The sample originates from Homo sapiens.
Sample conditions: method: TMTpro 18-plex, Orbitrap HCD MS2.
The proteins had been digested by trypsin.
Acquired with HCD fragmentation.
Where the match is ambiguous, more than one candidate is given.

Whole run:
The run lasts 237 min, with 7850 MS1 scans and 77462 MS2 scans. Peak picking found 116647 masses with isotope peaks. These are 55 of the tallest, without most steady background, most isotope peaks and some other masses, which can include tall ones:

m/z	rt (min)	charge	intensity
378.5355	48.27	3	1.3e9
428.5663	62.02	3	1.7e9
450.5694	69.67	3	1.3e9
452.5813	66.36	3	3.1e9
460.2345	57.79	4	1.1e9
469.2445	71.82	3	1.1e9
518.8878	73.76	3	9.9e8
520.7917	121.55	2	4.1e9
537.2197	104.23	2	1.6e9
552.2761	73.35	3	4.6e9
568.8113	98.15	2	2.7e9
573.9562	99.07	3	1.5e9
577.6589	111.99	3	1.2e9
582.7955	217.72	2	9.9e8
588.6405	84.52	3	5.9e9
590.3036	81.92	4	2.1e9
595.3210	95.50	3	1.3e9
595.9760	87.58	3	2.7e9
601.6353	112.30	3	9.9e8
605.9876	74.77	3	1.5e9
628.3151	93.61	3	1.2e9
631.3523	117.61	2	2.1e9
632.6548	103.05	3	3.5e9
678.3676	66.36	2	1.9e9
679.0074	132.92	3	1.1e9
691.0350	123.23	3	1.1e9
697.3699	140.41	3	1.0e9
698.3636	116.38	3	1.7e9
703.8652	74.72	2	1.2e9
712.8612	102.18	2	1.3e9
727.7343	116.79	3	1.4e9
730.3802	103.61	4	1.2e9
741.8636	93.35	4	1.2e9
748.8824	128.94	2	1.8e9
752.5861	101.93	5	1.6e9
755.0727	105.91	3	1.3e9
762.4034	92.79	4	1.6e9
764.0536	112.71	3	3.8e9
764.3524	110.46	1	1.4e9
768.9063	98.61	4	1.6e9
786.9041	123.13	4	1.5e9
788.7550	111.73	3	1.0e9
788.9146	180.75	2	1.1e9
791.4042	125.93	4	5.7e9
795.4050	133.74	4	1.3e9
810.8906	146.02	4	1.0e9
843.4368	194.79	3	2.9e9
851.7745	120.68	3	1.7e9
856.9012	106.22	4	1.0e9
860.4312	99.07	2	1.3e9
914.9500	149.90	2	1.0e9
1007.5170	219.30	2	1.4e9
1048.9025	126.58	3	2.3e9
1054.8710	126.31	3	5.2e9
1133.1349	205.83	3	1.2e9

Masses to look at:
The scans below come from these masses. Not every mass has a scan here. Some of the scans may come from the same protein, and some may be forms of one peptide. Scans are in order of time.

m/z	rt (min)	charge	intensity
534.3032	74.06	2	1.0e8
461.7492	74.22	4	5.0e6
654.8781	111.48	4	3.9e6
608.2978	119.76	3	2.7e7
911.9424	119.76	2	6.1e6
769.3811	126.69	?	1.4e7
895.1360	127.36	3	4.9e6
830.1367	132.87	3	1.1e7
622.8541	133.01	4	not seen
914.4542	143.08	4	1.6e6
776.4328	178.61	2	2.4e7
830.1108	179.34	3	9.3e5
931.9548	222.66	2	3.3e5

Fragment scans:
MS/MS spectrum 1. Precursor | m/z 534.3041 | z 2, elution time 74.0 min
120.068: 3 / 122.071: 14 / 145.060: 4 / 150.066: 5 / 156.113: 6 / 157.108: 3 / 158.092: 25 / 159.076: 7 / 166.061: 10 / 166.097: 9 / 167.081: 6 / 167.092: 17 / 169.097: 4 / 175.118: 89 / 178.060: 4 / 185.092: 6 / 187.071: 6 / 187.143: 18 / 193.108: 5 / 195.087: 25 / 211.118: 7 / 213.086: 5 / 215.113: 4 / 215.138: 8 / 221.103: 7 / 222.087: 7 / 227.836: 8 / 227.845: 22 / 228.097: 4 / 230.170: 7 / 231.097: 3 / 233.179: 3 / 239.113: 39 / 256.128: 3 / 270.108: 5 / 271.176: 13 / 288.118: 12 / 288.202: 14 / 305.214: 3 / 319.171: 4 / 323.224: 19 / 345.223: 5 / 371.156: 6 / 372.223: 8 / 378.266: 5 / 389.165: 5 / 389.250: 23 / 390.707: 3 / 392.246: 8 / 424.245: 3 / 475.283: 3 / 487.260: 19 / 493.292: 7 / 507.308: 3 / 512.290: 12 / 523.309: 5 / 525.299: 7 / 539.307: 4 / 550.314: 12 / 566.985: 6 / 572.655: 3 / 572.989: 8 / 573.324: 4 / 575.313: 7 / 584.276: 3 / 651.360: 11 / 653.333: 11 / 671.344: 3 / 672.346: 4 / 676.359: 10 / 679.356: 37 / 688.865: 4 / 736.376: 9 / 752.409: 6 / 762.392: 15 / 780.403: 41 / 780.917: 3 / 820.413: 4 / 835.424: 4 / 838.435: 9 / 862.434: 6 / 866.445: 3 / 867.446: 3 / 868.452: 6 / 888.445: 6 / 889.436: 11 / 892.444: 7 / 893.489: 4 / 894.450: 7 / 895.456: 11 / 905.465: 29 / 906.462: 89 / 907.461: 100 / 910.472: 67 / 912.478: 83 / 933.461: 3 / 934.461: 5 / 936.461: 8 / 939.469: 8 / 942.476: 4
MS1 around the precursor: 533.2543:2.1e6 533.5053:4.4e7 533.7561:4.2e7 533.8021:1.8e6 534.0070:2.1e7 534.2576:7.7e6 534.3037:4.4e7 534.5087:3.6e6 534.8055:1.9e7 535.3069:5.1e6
Suggested sequence: (tmtpro)-STGETIR
Estimated confidence: 99%
What each peak is: 175.118 y1 +R; 288.202 y2 +I; 389.250 y3 +T; 575.313 y5 +GE; 676.359 y6 +T; 392.246 b1 +(tmtpro)-S; 493.292 b2 +T; 550.314 b3 +G; 679.356 b4 +E; 780.403 b5 +T; 893.489 b6 +I; 157.108 y1-H2O; 158.092 y1-NH3; 271.176 y2-NH3; 372.223 y3-NH3; 475.283 b2-H2O; 762.392 b5-H2O; 651.360 a4; 752.409 a5; 525.299 prec-H2O^2; 270.108 int(TGE-H2O); 288.118 int(TGE); 389.165 int(TGET); 305.214 cleaved tag

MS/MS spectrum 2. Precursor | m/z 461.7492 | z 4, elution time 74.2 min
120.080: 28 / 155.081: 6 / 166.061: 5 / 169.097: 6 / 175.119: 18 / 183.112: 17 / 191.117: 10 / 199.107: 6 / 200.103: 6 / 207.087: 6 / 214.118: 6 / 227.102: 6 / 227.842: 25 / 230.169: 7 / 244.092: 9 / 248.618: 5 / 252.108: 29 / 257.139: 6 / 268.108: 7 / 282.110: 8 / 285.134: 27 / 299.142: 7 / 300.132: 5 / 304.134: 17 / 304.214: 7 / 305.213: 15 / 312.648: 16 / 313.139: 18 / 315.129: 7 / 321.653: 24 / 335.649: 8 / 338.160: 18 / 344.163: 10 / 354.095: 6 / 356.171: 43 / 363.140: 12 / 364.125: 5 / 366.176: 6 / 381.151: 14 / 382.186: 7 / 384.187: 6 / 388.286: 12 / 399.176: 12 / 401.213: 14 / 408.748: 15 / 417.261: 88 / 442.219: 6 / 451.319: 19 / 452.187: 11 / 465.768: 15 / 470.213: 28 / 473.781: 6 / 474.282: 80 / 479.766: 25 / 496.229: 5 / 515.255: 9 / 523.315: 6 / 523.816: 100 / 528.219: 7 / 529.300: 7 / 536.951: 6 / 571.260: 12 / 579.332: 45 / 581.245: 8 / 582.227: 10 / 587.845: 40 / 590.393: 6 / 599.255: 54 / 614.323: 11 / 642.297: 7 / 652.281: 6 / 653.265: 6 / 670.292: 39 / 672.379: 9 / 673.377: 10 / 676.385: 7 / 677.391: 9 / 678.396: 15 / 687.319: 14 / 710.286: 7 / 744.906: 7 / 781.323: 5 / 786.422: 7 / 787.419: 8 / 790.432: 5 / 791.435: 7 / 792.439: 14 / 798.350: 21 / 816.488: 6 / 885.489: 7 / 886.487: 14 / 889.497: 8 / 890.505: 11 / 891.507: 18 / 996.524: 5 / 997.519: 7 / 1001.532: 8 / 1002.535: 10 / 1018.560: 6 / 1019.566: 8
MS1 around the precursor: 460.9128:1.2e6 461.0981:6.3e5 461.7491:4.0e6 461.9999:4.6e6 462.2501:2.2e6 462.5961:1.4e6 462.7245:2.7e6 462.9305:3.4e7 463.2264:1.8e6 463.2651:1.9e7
Suggested sequence: AFHNEAQVNPERK(tmtpro)
Estimated confidence: 99%
What each peak is: 451.319 y1 +K(tmtpro); 304.214 y2^2 +R; 417.261 y4^2 +PE; 474.282 y5^2 +N; 523.816 y6^2 +V; 587.845 y7^2 +Q; 744.906 y10^2 +NEA; 356.171 b3 +AFH; 470.213 b4 +N; 599.255 b5 +E; 300.132 b5^2; 670.292 b6 +A; 335.649 b6^2; 798.350 b7 +Q; 590.393 y2-NH3; 816.488 y4-NH3; 408.748 y4-NH3^2; 465.768 y5-NH3^2; 579.332 y7-NH3^2; 338.160 b3-H2O; 581.245 b5-H2O; 582.227 b5-NH3; 652.281 b6-H2O; 653.265 b6-NH3; 781.323 b7-NH3; 191.117 a2; 442.219 a4; 571.260 a5; 642.297 a6; 199.107 int(PE-CO); 200.103 int(AQ); 214.118 int(VN); 227.102 int(PE); 244.092 int(NE); 252.108 int(HN); 257.139 int(FH-CO); 285.134 int(FH); 315.129 int(NEA); 363.140 int(HNE-H2O); 381.151 int(HNE); 399.176 int(FHN); 452.187 int(HNEA); 528.219 int(FHNE); 120.080 imm F; 305.213 cleaved tag

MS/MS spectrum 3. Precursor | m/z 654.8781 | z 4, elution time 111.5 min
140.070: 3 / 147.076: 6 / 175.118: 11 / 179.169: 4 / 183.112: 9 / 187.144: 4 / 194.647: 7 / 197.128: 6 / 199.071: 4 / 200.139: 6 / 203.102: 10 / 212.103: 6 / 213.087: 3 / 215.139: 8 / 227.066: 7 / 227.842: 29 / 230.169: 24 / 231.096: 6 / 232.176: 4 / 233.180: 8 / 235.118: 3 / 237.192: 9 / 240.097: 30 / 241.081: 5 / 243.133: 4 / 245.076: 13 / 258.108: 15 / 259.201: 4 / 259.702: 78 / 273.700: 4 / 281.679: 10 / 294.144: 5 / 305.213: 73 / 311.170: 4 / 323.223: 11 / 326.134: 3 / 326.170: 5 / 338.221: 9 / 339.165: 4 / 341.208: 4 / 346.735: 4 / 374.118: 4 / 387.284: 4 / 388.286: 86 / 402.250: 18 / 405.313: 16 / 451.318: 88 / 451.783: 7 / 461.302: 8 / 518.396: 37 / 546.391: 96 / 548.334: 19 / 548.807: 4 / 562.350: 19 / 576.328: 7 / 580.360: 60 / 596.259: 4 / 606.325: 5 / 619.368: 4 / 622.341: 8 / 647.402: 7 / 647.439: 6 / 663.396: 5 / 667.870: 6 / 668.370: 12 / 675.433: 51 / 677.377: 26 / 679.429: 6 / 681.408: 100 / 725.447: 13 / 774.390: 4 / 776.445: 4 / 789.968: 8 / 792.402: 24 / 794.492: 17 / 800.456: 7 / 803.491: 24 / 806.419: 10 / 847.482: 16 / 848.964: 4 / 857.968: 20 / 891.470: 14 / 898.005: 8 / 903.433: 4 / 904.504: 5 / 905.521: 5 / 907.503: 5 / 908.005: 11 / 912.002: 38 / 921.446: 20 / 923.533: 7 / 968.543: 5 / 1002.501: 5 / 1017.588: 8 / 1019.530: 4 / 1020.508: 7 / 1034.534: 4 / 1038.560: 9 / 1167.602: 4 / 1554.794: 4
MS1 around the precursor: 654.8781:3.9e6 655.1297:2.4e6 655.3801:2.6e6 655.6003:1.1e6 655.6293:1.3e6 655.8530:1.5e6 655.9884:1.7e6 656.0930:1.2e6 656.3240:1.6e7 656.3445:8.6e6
Suggested sequence: K(tmtpro)IEQVDK(tmtpro)EDEITEK(tmtpro)
Estimated confidence: 95%
What each peak is: 451.318 y1 +K(tmtpro); 580.360 y2 +E; 681.408 y3 +T; 341.208 y3^2; 794.492 y4 +I; 923.533 y5 +E; 1038.560 y6 +D; 1167.602 y7 +E; 800.456 y8^2 +K(tmtpro); 857.968 y9^2 +D; 907.503 y10^2 +V; 546.391 b2 +K(tmtpro)I; 273.700 b2^2; 675.433 b3 +E; 338.221 b3^2; 803.491 b4 +Q; 402.250 b4^2; 451.783 b5^2 +V; 1017.588 b6 +D; 725.447 b7^2 +K(tmtpro); 789.968 b8^2 +E; 847.482 b9^2 +D; 912.002 b10^2 +E; 968.543 b11^2 +I; 562.350 y2-H2O; 281.679 y2-H2O^2; 663.396 y3-H2O; 905.521 y5-H2O; 848.964 y9-H2O^2; 405.313 a1; 518.396 a2; 647.439 a3; 187.144 int(IT-CO); 197.128 int(IT-H2O); 203.102 int(TE-CO); 213.087 int(TE-H2O); 215.139 int(IT); 227.066 int(ED-H2O); 231.096 int(TE); 240.097 int(EQ-H2O); 243.133 int(IE); 245.076 int(ED); 258.108 int(EQ); 374.118 int(EDE); 548.334 int(DK(tmtpro)); 647.402 int(VDK(tmtpro)); 677.377 int(DK(tmtpro)E); 776.445 int(VDK(tmtpro)E); 792.402 int(DK(tmtpro)ED); 806.419 int(K(tmtpro)EDE); 305.213 cleaved tag

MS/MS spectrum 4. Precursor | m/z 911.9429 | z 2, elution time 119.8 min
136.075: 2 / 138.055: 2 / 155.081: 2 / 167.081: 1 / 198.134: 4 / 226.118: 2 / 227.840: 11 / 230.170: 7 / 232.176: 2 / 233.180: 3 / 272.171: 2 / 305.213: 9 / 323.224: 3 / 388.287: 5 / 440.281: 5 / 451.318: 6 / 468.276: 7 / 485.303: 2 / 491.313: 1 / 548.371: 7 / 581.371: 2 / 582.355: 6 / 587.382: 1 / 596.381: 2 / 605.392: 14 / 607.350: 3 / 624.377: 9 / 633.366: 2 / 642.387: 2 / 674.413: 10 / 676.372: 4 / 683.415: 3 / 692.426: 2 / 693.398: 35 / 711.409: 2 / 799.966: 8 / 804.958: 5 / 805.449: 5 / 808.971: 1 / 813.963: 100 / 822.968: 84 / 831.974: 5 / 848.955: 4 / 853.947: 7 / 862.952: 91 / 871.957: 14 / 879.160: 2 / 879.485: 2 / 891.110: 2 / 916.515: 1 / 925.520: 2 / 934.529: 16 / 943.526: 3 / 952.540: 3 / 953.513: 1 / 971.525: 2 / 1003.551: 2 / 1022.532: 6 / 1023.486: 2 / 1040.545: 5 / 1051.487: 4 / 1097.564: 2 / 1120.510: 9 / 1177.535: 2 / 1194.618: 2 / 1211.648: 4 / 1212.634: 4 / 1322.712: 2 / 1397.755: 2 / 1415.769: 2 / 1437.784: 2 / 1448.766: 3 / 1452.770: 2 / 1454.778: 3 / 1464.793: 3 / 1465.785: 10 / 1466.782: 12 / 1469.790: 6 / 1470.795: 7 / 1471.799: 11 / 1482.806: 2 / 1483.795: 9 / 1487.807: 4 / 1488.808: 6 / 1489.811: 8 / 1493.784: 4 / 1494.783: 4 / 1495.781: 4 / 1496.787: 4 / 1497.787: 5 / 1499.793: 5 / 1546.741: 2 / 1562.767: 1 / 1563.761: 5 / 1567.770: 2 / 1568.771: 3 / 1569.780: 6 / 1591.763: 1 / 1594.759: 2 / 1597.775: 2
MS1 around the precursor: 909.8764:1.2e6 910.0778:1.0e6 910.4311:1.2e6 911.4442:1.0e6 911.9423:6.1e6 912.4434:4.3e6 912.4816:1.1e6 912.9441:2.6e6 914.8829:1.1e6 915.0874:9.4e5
Suggested sequence: (tmtpro)-YRS(ph)PYS(ph)GPK(tmtpro)
Estimated confidence: 99%
What each peak is: 451.318 y1 +K(tmtpro); 548.371 y2 +P; 605.392 y3 +G; 468.276 b1 +(tmtpro)-Y; 624.377 b2 +R; 1051.487 b5 +S(ph)PY; 587.382 y3-H2O; 674.413 y4-H3PO4; 934.529 y6-H3PO4; 607.350 b2-NH3; 693.398 b3-H3PO4; 953.513 b5-H3PO4; 1120.510 b6-H3PO4; 1177.535 b7-H3PO4; 440.281 a1; 596.381 a2; 862.952 prec-H3PO4^2; 136.075 imm Y; 305.213 cleaved tag

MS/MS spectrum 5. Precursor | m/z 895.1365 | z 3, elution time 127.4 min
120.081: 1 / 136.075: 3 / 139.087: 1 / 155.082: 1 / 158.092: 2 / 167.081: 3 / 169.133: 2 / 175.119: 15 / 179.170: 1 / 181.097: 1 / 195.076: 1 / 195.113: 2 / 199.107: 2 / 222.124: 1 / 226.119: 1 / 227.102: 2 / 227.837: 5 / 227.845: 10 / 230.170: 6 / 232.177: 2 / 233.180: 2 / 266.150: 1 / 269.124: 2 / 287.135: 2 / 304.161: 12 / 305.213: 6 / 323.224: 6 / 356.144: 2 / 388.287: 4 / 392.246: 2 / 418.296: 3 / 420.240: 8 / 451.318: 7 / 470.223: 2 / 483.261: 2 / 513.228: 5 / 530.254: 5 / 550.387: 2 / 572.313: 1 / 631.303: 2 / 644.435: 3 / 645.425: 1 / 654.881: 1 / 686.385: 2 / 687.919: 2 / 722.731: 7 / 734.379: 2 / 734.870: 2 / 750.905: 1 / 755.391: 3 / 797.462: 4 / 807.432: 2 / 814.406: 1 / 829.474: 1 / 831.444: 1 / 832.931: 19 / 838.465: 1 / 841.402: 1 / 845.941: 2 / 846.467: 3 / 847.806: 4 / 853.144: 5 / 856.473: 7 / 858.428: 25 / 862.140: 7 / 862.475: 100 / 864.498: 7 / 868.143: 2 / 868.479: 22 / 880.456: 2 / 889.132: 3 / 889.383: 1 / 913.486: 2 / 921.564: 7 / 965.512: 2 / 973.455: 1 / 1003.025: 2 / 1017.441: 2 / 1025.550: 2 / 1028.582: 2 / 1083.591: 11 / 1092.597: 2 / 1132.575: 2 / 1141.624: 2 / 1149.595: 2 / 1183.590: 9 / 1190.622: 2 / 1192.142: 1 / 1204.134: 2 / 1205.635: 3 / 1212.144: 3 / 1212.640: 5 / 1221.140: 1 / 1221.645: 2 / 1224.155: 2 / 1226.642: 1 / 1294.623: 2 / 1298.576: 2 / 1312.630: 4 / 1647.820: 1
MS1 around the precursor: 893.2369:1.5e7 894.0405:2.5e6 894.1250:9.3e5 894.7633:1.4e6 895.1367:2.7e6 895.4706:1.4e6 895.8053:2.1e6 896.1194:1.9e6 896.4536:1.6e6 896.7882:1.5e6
Suggested sequence: (tmtpro)-DK(tmtpro)S(ph)PVREPIDNLTPEER
Estimated confidence: 99%
What each peak is: 175.119 y1 +R; 304.161 y2 +E; 530.254 y4 +PE; 631.303 y5 +T; 858.428 y7 +NL; 973.455 y8 +D; 1183.590 y10 +PI; 1312.630 y11 +E; 734.870 y12^2 +R; 832.931 y14^2 +PV; 1132.575 y16^2 +K(tmtpro)S(ph); 755.391 y16^3; 420.240 b1 +(tmtpro)-D; 686.385 b6^2; 750.905 b7^2 +E; 913.486 b10^2 +PID; 1190.622 b15^2; 158.092 y1-NH3; 287.135 y2-NH3; 513.228 y4-NH3; 841.402 y7-NH3; 1294.623 y11-H2O; 1647.820 y14-NH3; 1083.591 y16-H3PO4^2; 921.564 b3-H3PO4; 864.498 b10-H3PO4^2; 1028.582 b13-H3PO4^2; 1141.624 b15-H3PO4^2; 392.246 a1; 862.475 prec-H3PO4^3; 889.132 prec-H2O^3; 181.097 int(TP-H2O); 199.107 int(TP); 227.102 int(EP); 356.144 int(PEE); 305.213 cleaved tag

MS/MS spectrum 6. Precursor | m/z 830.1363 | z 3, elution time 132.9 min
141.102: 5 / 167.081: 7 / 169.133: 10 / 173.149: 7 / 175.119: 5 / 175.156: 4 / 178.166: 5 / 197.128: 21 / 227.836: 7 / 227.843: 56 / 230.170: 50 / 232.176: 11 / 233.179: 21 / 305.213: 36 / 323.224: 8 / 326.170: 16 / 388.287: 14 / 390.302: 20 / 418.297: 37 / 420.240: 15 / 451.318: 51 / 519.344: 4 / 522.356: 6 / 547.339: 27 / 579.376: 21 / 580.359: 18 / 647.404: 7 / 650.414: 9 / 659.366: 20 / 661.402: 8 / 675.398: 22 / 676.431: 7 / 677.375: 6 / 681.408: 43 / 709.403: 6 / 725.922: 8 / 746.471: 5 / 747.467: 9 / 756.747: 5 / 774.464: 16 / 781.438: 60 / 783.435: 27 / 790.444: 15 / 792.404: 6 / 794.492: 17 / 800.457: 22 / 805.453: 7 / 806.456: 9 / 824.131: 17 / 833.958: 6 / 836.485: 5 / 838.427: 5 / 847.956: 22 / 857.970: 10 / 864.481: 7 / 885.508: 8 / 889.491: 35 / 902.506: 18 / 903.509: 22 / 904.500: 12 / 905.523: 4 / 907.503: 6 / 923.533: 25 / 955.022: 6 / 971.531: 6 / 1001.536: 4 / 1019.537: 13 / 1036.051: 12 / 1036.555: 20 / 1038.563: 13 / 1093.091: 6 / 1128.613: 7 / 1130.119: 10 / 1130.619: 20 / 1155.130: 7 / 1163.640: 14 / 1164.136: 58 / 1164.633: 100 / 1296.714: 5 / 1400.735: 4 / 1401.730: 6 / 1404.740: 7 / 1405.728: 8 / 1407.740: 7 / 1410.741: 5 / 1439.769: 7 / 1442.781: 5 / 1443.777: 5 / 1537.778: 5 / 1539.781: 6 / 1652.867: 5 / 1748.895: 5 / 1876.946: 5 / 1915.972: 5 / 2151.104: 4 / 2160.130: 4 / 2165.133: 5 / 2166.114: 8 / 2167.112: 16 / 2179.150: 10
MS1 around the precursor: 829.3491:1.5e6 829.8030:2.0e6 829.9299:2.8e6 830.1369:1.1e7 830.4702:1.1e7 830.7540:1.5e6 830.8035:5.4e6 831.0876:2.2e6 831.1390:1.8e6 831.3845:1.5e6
Relative to scan 3, this peptide measures about 128.10 Da lighter. Shared peaks include scan 3's y2, y3, y4, y5, y6, y8^2, y9^2 and y10^2. Shifted by that mass, divided by the ion's charge: scan 3's b2 to 418.297 (b1 here), b3 to 547.339 (b2 here), b4 to 675.398 (b3 here), b6 to 889.491 (b5 here), b7^2 to 661.402 (b6^2 here).
Suggested sequence: (tmtpro)-IEQVDK(tmtpro)EDEITEK(tmtpro)
Estimated confidence: 99%
What each peak is: 451.318 y1 +K(tmtpro); 580.359 y2 +E; 681.408 y3 +T; 794.492 y4 +I; 923.533 y5 +E; 1038.563 y6 +D; 800.457 y8^2 +K(tmtpro)E; 857.970 y9^2 +D; 907.503 y10^2 +V; 971.531 y11^2 +Q; 1036.051 y12^2 +E; 418.297 b1 +(tmtpro)-I; 547.339 b2 +E; 675.398 b3 +Q; 774.464 b4 +V; 889.491 b5 +D; 661.402 b6^2 +K(tmtpro); 725.922 b7^2 +E; 783.435 b8^2 +D; 847.956 b9^2 +E; 904.500 b10^2 +I; 955.022 b11^2 +T; 1019.537 b12^2 +E; 905.523 y5-H2O; 390.302 a1; 519.344 a2; 647.404 a3; 746.471 a4; 824.131 prec-H2O^3; 659.366 int(DK(tmtpro)E-H2O); 677.375 int(DK(tmtpro)E); 792.404 int(DK(tmtpro)ED); 305.213 cleaved tag; 1036.555 y12^2+i

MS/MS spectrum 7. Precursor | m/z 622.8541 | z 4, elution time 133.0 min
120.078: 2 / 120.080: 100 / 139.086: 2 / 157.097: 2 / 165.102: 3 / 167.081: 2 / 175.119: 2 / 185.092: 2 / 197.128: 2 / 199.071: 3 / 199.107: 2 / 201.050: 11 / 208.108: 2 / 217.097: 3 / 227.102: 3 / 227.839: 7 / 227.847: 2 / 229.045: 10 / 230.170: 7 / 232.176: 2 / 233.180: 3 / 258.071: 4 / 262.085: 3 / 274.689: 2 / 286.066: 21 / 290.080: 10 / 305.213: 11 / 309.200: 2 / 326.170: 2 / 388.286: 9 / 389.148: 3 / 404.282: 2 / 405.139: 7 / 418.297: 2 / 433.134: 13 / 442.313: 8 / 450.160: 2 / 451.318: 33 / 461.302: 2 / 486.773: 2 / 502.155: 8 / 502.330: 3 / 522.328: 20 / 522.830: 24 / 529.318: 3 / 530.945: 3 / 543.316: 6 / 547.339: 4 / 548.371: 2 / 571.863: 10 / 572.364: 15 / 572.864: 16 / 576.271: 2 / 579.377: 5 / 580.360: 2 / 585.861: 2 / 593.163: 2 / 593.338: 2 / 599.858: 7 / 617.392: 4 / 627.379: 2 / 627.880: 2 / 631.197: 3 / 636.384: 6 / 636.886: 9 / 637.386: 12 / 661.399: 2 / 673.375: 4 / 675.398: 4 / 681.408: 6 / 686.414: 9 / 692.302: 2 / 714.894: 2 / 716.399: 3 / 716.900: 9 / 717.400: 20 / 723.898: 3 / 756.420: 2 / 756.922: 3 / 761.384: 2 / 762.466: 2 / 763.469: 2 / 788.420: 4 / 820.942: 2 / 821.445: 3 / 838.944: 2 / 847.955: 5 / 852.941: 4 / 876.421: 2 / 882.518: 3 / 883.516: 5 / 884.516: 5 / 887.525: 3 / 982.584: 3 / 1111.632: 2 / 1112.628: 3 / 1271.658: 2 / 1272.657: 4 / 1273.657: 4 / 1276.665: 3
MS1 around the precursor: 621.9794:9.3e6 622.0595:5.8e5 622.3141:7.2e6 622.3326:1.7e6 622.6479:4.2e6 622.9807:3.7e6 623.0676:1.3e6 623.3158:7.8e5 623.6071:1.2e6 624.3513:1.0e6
Same neutral mass as scan 6, in a different charge state and at about the same time. The peaks in common include scan 6's b1, b2, b3, b6^2, b9^2, y1, y2 and y3.
Suggested sequence: (tmtpro)-IEQVDK(tmtpro)EDEITEK(tmtpro)
Estimated confidence: 90%
What each peak is: 451.318 y1 +K(tmtpro); 580.360 y2 +E; 681.408 y3 +T; 418.297 b1 +(tmtpro)-I; 547.339 b2 +E; 675.398 b3 +Q; 661.399 b6^2 +VDK(tmtpro); 847.955 b9^2 +EDE; 838.944 b9-H2O^2; 305.213 cleaved tag

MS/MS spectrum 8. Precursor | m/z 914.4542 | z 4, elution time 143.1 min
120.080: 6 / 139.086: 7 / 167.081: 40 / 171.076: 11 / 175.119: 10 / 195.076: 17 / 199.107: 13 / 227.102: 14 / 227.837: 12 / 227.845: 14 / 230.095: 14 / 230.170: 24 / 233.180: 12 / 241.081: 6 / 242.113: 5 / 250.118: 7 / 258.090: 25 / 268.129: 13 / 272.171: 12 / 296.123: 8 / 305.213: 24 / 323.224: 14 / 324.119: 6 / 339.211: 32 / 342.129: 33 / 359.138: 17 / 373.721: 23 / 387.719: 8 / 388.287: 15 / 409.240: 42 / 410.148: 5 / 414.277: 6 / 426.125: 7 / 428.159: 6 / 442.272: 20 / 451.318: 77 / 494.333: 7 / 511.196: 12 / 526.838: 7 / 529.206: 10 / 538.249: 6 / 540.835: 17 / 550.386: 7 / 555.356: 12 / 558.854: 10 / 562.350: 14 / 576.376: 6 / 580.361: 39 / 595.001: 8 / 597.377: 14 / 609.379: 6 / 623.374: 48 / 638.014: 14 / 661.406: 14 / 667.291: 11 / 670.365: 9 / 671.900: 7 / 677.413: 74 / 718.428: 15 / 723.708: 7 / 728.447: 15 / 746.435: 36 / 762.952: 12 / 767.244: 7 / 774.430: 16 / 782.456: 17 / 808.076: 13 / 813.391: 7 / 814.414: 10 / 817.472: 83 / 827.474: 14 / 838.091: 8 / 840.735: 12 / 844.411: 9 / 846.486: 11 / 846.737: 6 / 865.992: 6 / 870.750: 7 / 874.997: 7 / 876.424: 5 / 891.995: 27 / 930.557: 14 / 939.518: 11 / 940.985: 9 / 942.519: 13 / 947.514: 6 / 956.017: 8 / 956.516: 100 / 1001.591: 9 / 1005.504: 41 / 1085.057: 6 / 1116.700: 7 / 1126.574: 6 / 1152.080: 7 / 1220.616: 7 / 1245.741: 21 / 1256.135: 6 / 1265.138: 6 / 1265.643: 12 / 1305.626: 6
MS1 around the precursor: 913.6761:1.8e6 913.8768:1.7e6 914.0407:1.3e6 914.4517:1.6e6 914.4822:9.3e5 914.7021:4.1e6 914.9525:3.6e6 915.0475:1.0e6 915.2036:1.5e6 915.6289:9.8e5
Suggested sequence: (tmtpro)-HIK(tmtpro)EEPLS(ph)EEEPC(cam)TSTAIAS(ph)PEK(tmtpro)
Estimated confidence: 99%
What each peak is: 451.318 y1 +K(tmtpro); 580.361 y2 +E; 677.413 y3 +P; 339.211 y3^2; 844.411 y4 +S(ph); 442.272 b1 +(tmtpro)-H; 555.356 b2 +I; 494.333 b3^2 +K(tmtpro); 1116.700 b4 +E; 558.854 b4^2; 1245.741 b5 +E; 623.374 b5^2; 671.900 b6^2 +P; 728.447 b7^2 +L; 940.985 b10^2 +S(ph)EE; 1005.504 b11^2 +E; 876.424 b17^3; 562.350 y2-H2O; 746.435 y4-H3PO4; 373.721 y4-H3PO4^2; 817.472 y5-H3PO4; 409.240 y5-H3PO4^2; 930.557 y6-H3PO4; 1001.591 y7-H3PO4; 762.952 b8-H3PO4^2; 827.474 b9-H3PO4^2; 891.995 b10-H3PO4^2; 956.516 b11-H3PO4^2; 1085.057 b13-H3PO4^2; 1265.138 b17-H3PO4^2; 1305.626 b17-NH3^2; 414.277 a1; 199.107 int(EP-CO); 227.102 int(EP); 230.095 int(PC(cam)-CO); 258.090 int(PC(cam)); 359.138 int(PC(cam)T); 305.213 cleaved tag; 1265.643 b17-H3PO4^2+i

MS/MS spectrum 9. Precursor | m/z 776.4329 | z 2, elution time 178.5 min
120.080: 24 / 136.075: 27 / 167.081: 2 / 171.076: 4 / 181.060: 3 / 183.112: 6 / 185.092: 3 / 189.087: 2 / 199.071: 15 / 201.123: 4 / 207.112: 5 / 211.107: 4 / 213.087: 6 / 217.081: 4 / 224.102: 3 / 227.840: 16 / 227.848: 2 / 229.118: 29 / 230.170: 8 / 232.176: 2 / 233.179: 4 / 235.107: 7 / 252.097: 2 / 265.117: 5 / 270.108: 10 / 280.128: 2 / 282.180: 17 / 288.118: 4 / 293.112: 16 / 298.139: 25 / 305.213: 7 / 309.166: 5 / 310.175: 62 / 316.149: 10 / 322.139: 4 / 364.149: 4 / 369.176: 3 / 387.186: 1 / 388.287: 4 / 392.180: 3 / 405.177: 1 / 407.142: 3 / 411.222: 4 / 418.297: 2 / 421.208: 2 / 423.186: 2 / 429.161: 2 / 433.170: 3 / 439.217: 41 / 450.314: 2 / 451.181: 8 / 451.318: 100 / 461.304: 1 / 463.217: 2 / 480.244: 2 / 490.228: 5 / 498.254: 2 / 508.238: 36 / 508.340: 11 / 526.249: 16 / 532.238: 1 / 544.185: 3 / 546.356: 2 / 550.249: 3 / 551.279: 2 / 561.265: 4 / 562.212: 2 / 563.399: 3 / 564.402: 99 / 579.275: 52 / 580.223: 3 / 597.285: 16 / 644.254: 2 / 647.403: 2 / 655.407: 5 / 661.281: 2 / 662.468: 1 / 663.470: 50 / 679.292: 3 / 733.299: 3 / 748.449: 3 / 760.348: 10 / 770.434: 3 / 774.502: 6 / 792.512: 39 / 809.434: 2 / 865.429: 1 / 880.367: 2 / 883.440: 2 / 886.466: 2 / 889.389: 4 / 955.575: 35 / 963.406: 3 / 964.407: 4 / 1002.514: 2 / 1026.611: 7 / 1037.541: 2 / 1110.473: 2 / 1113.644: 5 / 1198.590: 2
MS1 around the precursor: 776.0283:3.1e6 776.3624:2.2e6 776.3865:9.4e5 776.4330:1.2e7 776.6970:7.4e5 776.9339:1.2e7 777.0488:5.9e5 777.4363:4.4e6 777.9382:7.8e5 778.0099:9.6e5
Suggested sequence: none found

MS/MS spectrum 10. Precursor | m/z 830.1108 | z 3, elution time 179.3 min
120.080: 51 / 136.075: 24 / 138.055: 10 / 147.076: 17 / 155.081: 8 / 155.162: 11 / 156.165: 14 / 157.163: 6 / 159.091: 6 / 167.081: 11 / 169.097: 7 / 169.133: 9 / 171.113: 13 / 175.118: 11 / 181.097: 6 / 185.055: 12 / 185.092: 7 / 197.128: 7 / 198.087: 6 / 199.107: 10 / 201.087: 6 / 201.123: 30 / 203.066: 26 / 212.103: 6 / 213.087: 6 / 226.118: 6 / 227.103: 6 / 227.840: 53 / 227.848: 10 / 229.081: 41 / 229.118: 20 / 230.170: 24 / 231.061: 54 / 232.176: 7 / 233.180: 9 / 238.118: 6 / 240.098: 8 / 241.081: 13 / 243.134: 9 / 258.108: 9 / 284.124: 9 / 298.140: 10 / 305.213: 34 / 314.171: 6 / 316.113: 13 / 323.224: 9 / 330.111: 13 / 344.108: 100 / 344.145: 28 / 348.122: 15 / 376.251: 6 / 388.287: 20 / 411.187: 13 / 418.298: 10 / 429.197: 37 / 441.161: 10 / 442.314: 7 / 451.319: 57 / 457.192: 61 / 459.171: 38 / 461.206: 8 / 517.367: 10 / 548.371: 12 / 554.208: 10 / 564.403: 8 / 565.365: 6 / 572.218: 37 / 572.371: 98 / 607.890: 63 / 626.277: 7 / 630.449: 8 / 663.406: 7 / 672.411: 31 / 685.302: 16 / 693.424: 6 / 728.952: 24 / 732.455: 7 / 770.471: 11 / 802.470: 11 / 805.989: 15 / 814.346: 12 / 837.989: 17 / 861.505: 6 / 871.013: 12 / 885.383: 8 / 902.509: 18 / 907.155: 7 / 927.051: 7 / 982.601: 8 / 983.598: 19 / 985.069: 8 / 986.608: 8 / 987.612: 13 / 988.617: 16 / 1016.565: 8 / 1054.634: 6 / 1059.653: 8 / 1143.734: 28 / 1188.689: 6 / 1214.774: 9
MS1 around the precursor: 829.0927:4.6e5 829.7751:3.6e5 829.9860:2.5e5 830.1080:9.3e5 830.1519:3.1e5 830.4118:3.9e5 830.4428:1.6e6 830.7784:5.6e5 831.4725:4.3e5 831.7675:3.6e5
Suggested sequence: (ac)-ADDIDIEAM(ox)LEAPYK(tmtpro)K(tmtpro)
Estimated confidence: 99%
What each peak is: 451.319 y1 +K(tmtpro); 442.314 y2^2 +K(tmtpro); 1143.734 y4 +PY; 572.371 y4^2; 1214.774 y5 +A; 607.890 y5^2; 672.411 y6^2 +E; 728.952 y7^2 +L; 802.470 y8^2 +M(ox); 837.989 y9^2 +A; 902.509 y10^2 +E; 1016.565 y12^2 +DI; 229.081 b2 +(ac)-AD; 344.108 b3 +D; 457.192 b4 +I; 572.218 b5 +D; 685.302 b6 +I; 814.346 b7 +E; 885.383 b8 +A; 663.406 y6-H2O^2; 770.471 y8-CH4SO^2; 805.989 y9-CH4SO^2; 554.208 b5-H2O; 201.087 a2; 316.113 a3; 429.197 a4; 169.097 int(AP); 201.123 int(DI-CO); 203.066 int(DD-CO); 229.118 int(DI); 231.061 int(DD); 243.134 int(IE); 298.140 int(EAP); 314.171 int(IEA); 330.111 int(EAM(ox)-H2O); 344.145 int(DDI); 348.122 int(EAM(ox)); 459.171 int(DDID); 461.206 int(IEAM(ox)); 693.424 int(PYK(tmtpro)); 136.075 imm Y; 305.213 cleaved tag

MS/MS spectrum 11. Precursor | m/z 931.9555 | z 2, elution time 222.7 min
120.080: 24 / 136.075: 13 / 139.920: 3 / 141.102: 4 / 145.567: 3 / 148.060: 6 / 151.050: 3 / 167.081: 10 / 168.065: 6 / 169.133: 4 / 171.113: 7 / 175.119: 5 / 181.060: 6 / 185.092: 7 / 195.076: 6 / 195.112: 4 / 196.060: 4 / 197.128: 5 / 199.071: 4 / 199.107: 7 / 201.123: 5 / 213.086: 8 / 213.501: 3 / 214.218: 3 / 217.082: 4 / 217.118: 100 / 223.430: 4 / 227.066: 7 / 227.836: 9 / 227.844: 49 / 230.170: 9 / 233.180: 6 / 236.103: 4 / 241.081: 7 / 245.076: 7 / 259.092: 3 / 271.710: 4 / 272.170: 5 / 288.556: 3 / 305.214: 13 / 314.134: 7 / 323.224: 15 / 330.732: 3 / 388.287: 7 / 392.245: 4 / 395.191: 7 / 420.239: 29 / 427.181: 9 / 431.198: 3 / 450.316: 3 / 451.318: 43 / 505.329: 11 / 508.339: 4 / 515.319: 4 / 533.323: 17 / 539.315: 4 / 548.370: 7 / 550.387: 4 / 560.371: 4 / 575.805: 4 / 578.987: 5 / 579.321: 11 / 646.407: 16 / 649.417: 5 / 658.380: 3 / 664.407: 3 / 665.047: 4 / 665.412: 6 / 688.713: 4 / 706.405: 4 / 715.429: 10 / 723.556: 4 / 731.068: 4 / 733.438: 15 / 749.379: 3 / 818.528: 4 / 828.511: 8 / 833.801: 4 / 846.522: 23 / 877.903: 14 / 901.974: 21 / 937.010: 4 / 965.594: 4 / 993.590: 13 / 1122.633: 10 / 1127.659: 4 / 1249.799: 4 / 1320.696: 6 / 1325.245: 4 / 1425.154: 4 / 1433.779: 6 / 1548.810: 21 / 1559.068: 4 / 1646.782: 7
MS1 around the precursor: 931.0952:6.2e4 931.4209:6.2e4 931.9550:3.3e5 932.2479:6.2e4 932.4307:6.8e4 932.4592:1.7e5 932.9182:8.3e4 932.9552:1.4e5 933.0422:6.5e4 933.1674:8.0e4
Suggested sequence: unidentified

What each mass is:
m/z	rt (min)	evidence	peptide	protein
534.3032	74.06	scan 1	(tmtpro)-STGETIR	TCP1
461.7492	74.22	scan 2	AFHNEAQVNPERK(tmtpro)	TCP1
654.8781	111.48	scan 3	K(tmtpro)IEQVDK(tmtpro)EDEITEK(tmtpro)	NOP58
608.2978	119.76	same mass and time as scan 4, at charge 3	(tmtpro)-YRS(ph)PYS(ph)GPK(tmtpro)	RBM39
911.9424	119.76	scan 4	(tmtpro)-YRS(ph)PYS(ph)GPK(tmtpro)	RBM39
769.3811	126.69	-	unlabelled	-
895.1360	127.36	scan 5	(tmtpro)-DK(tmtpro)S(ph)PVREPIDNLTPEER	RBM39
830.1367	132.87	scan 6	(tmtpro)-IEQVDK(tmtpro)EDEITEK(tmtpro)	NOP58
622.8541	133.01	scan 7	(tmtpro)-IEQVDK(tmtpro)EDEITEK(tmtpro)	NOP58
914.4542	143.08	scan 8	(tmtpro)-HIK(tmtpro)EEPLS(ph)EEEPC(cam)TSTAIAS(ph)PEK(tmtpro)	NOP58
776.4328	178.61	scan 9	unlabelled	-
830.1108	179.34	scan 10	(ac)-ADDIDIEAM(ox)LEAPYK(tmtpro)K(tmtpro)	RBM39
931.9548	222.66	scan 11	unlabelled	-

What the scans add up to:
- Scans 1 and 2: 2 peptides of T-complex protein 1 subunit alpha (TCP1, P17987). These scans cover residues 12-18 and 469-481 of its 556 residues.
- Scans 3, 6, 7 and 8: 3 peptides of Nucleolar protein 58 (NOP58, Q9Y2X3). These scans cover residues 444-457 and 495-517 of its 529 residues.
- Scans 4, 5 and 10: 3 peptides of RNA-binding protein 39 (RBM39, Q14498). These scans cover residues 2-17, 95-103 and 134-150 of its 530 residues.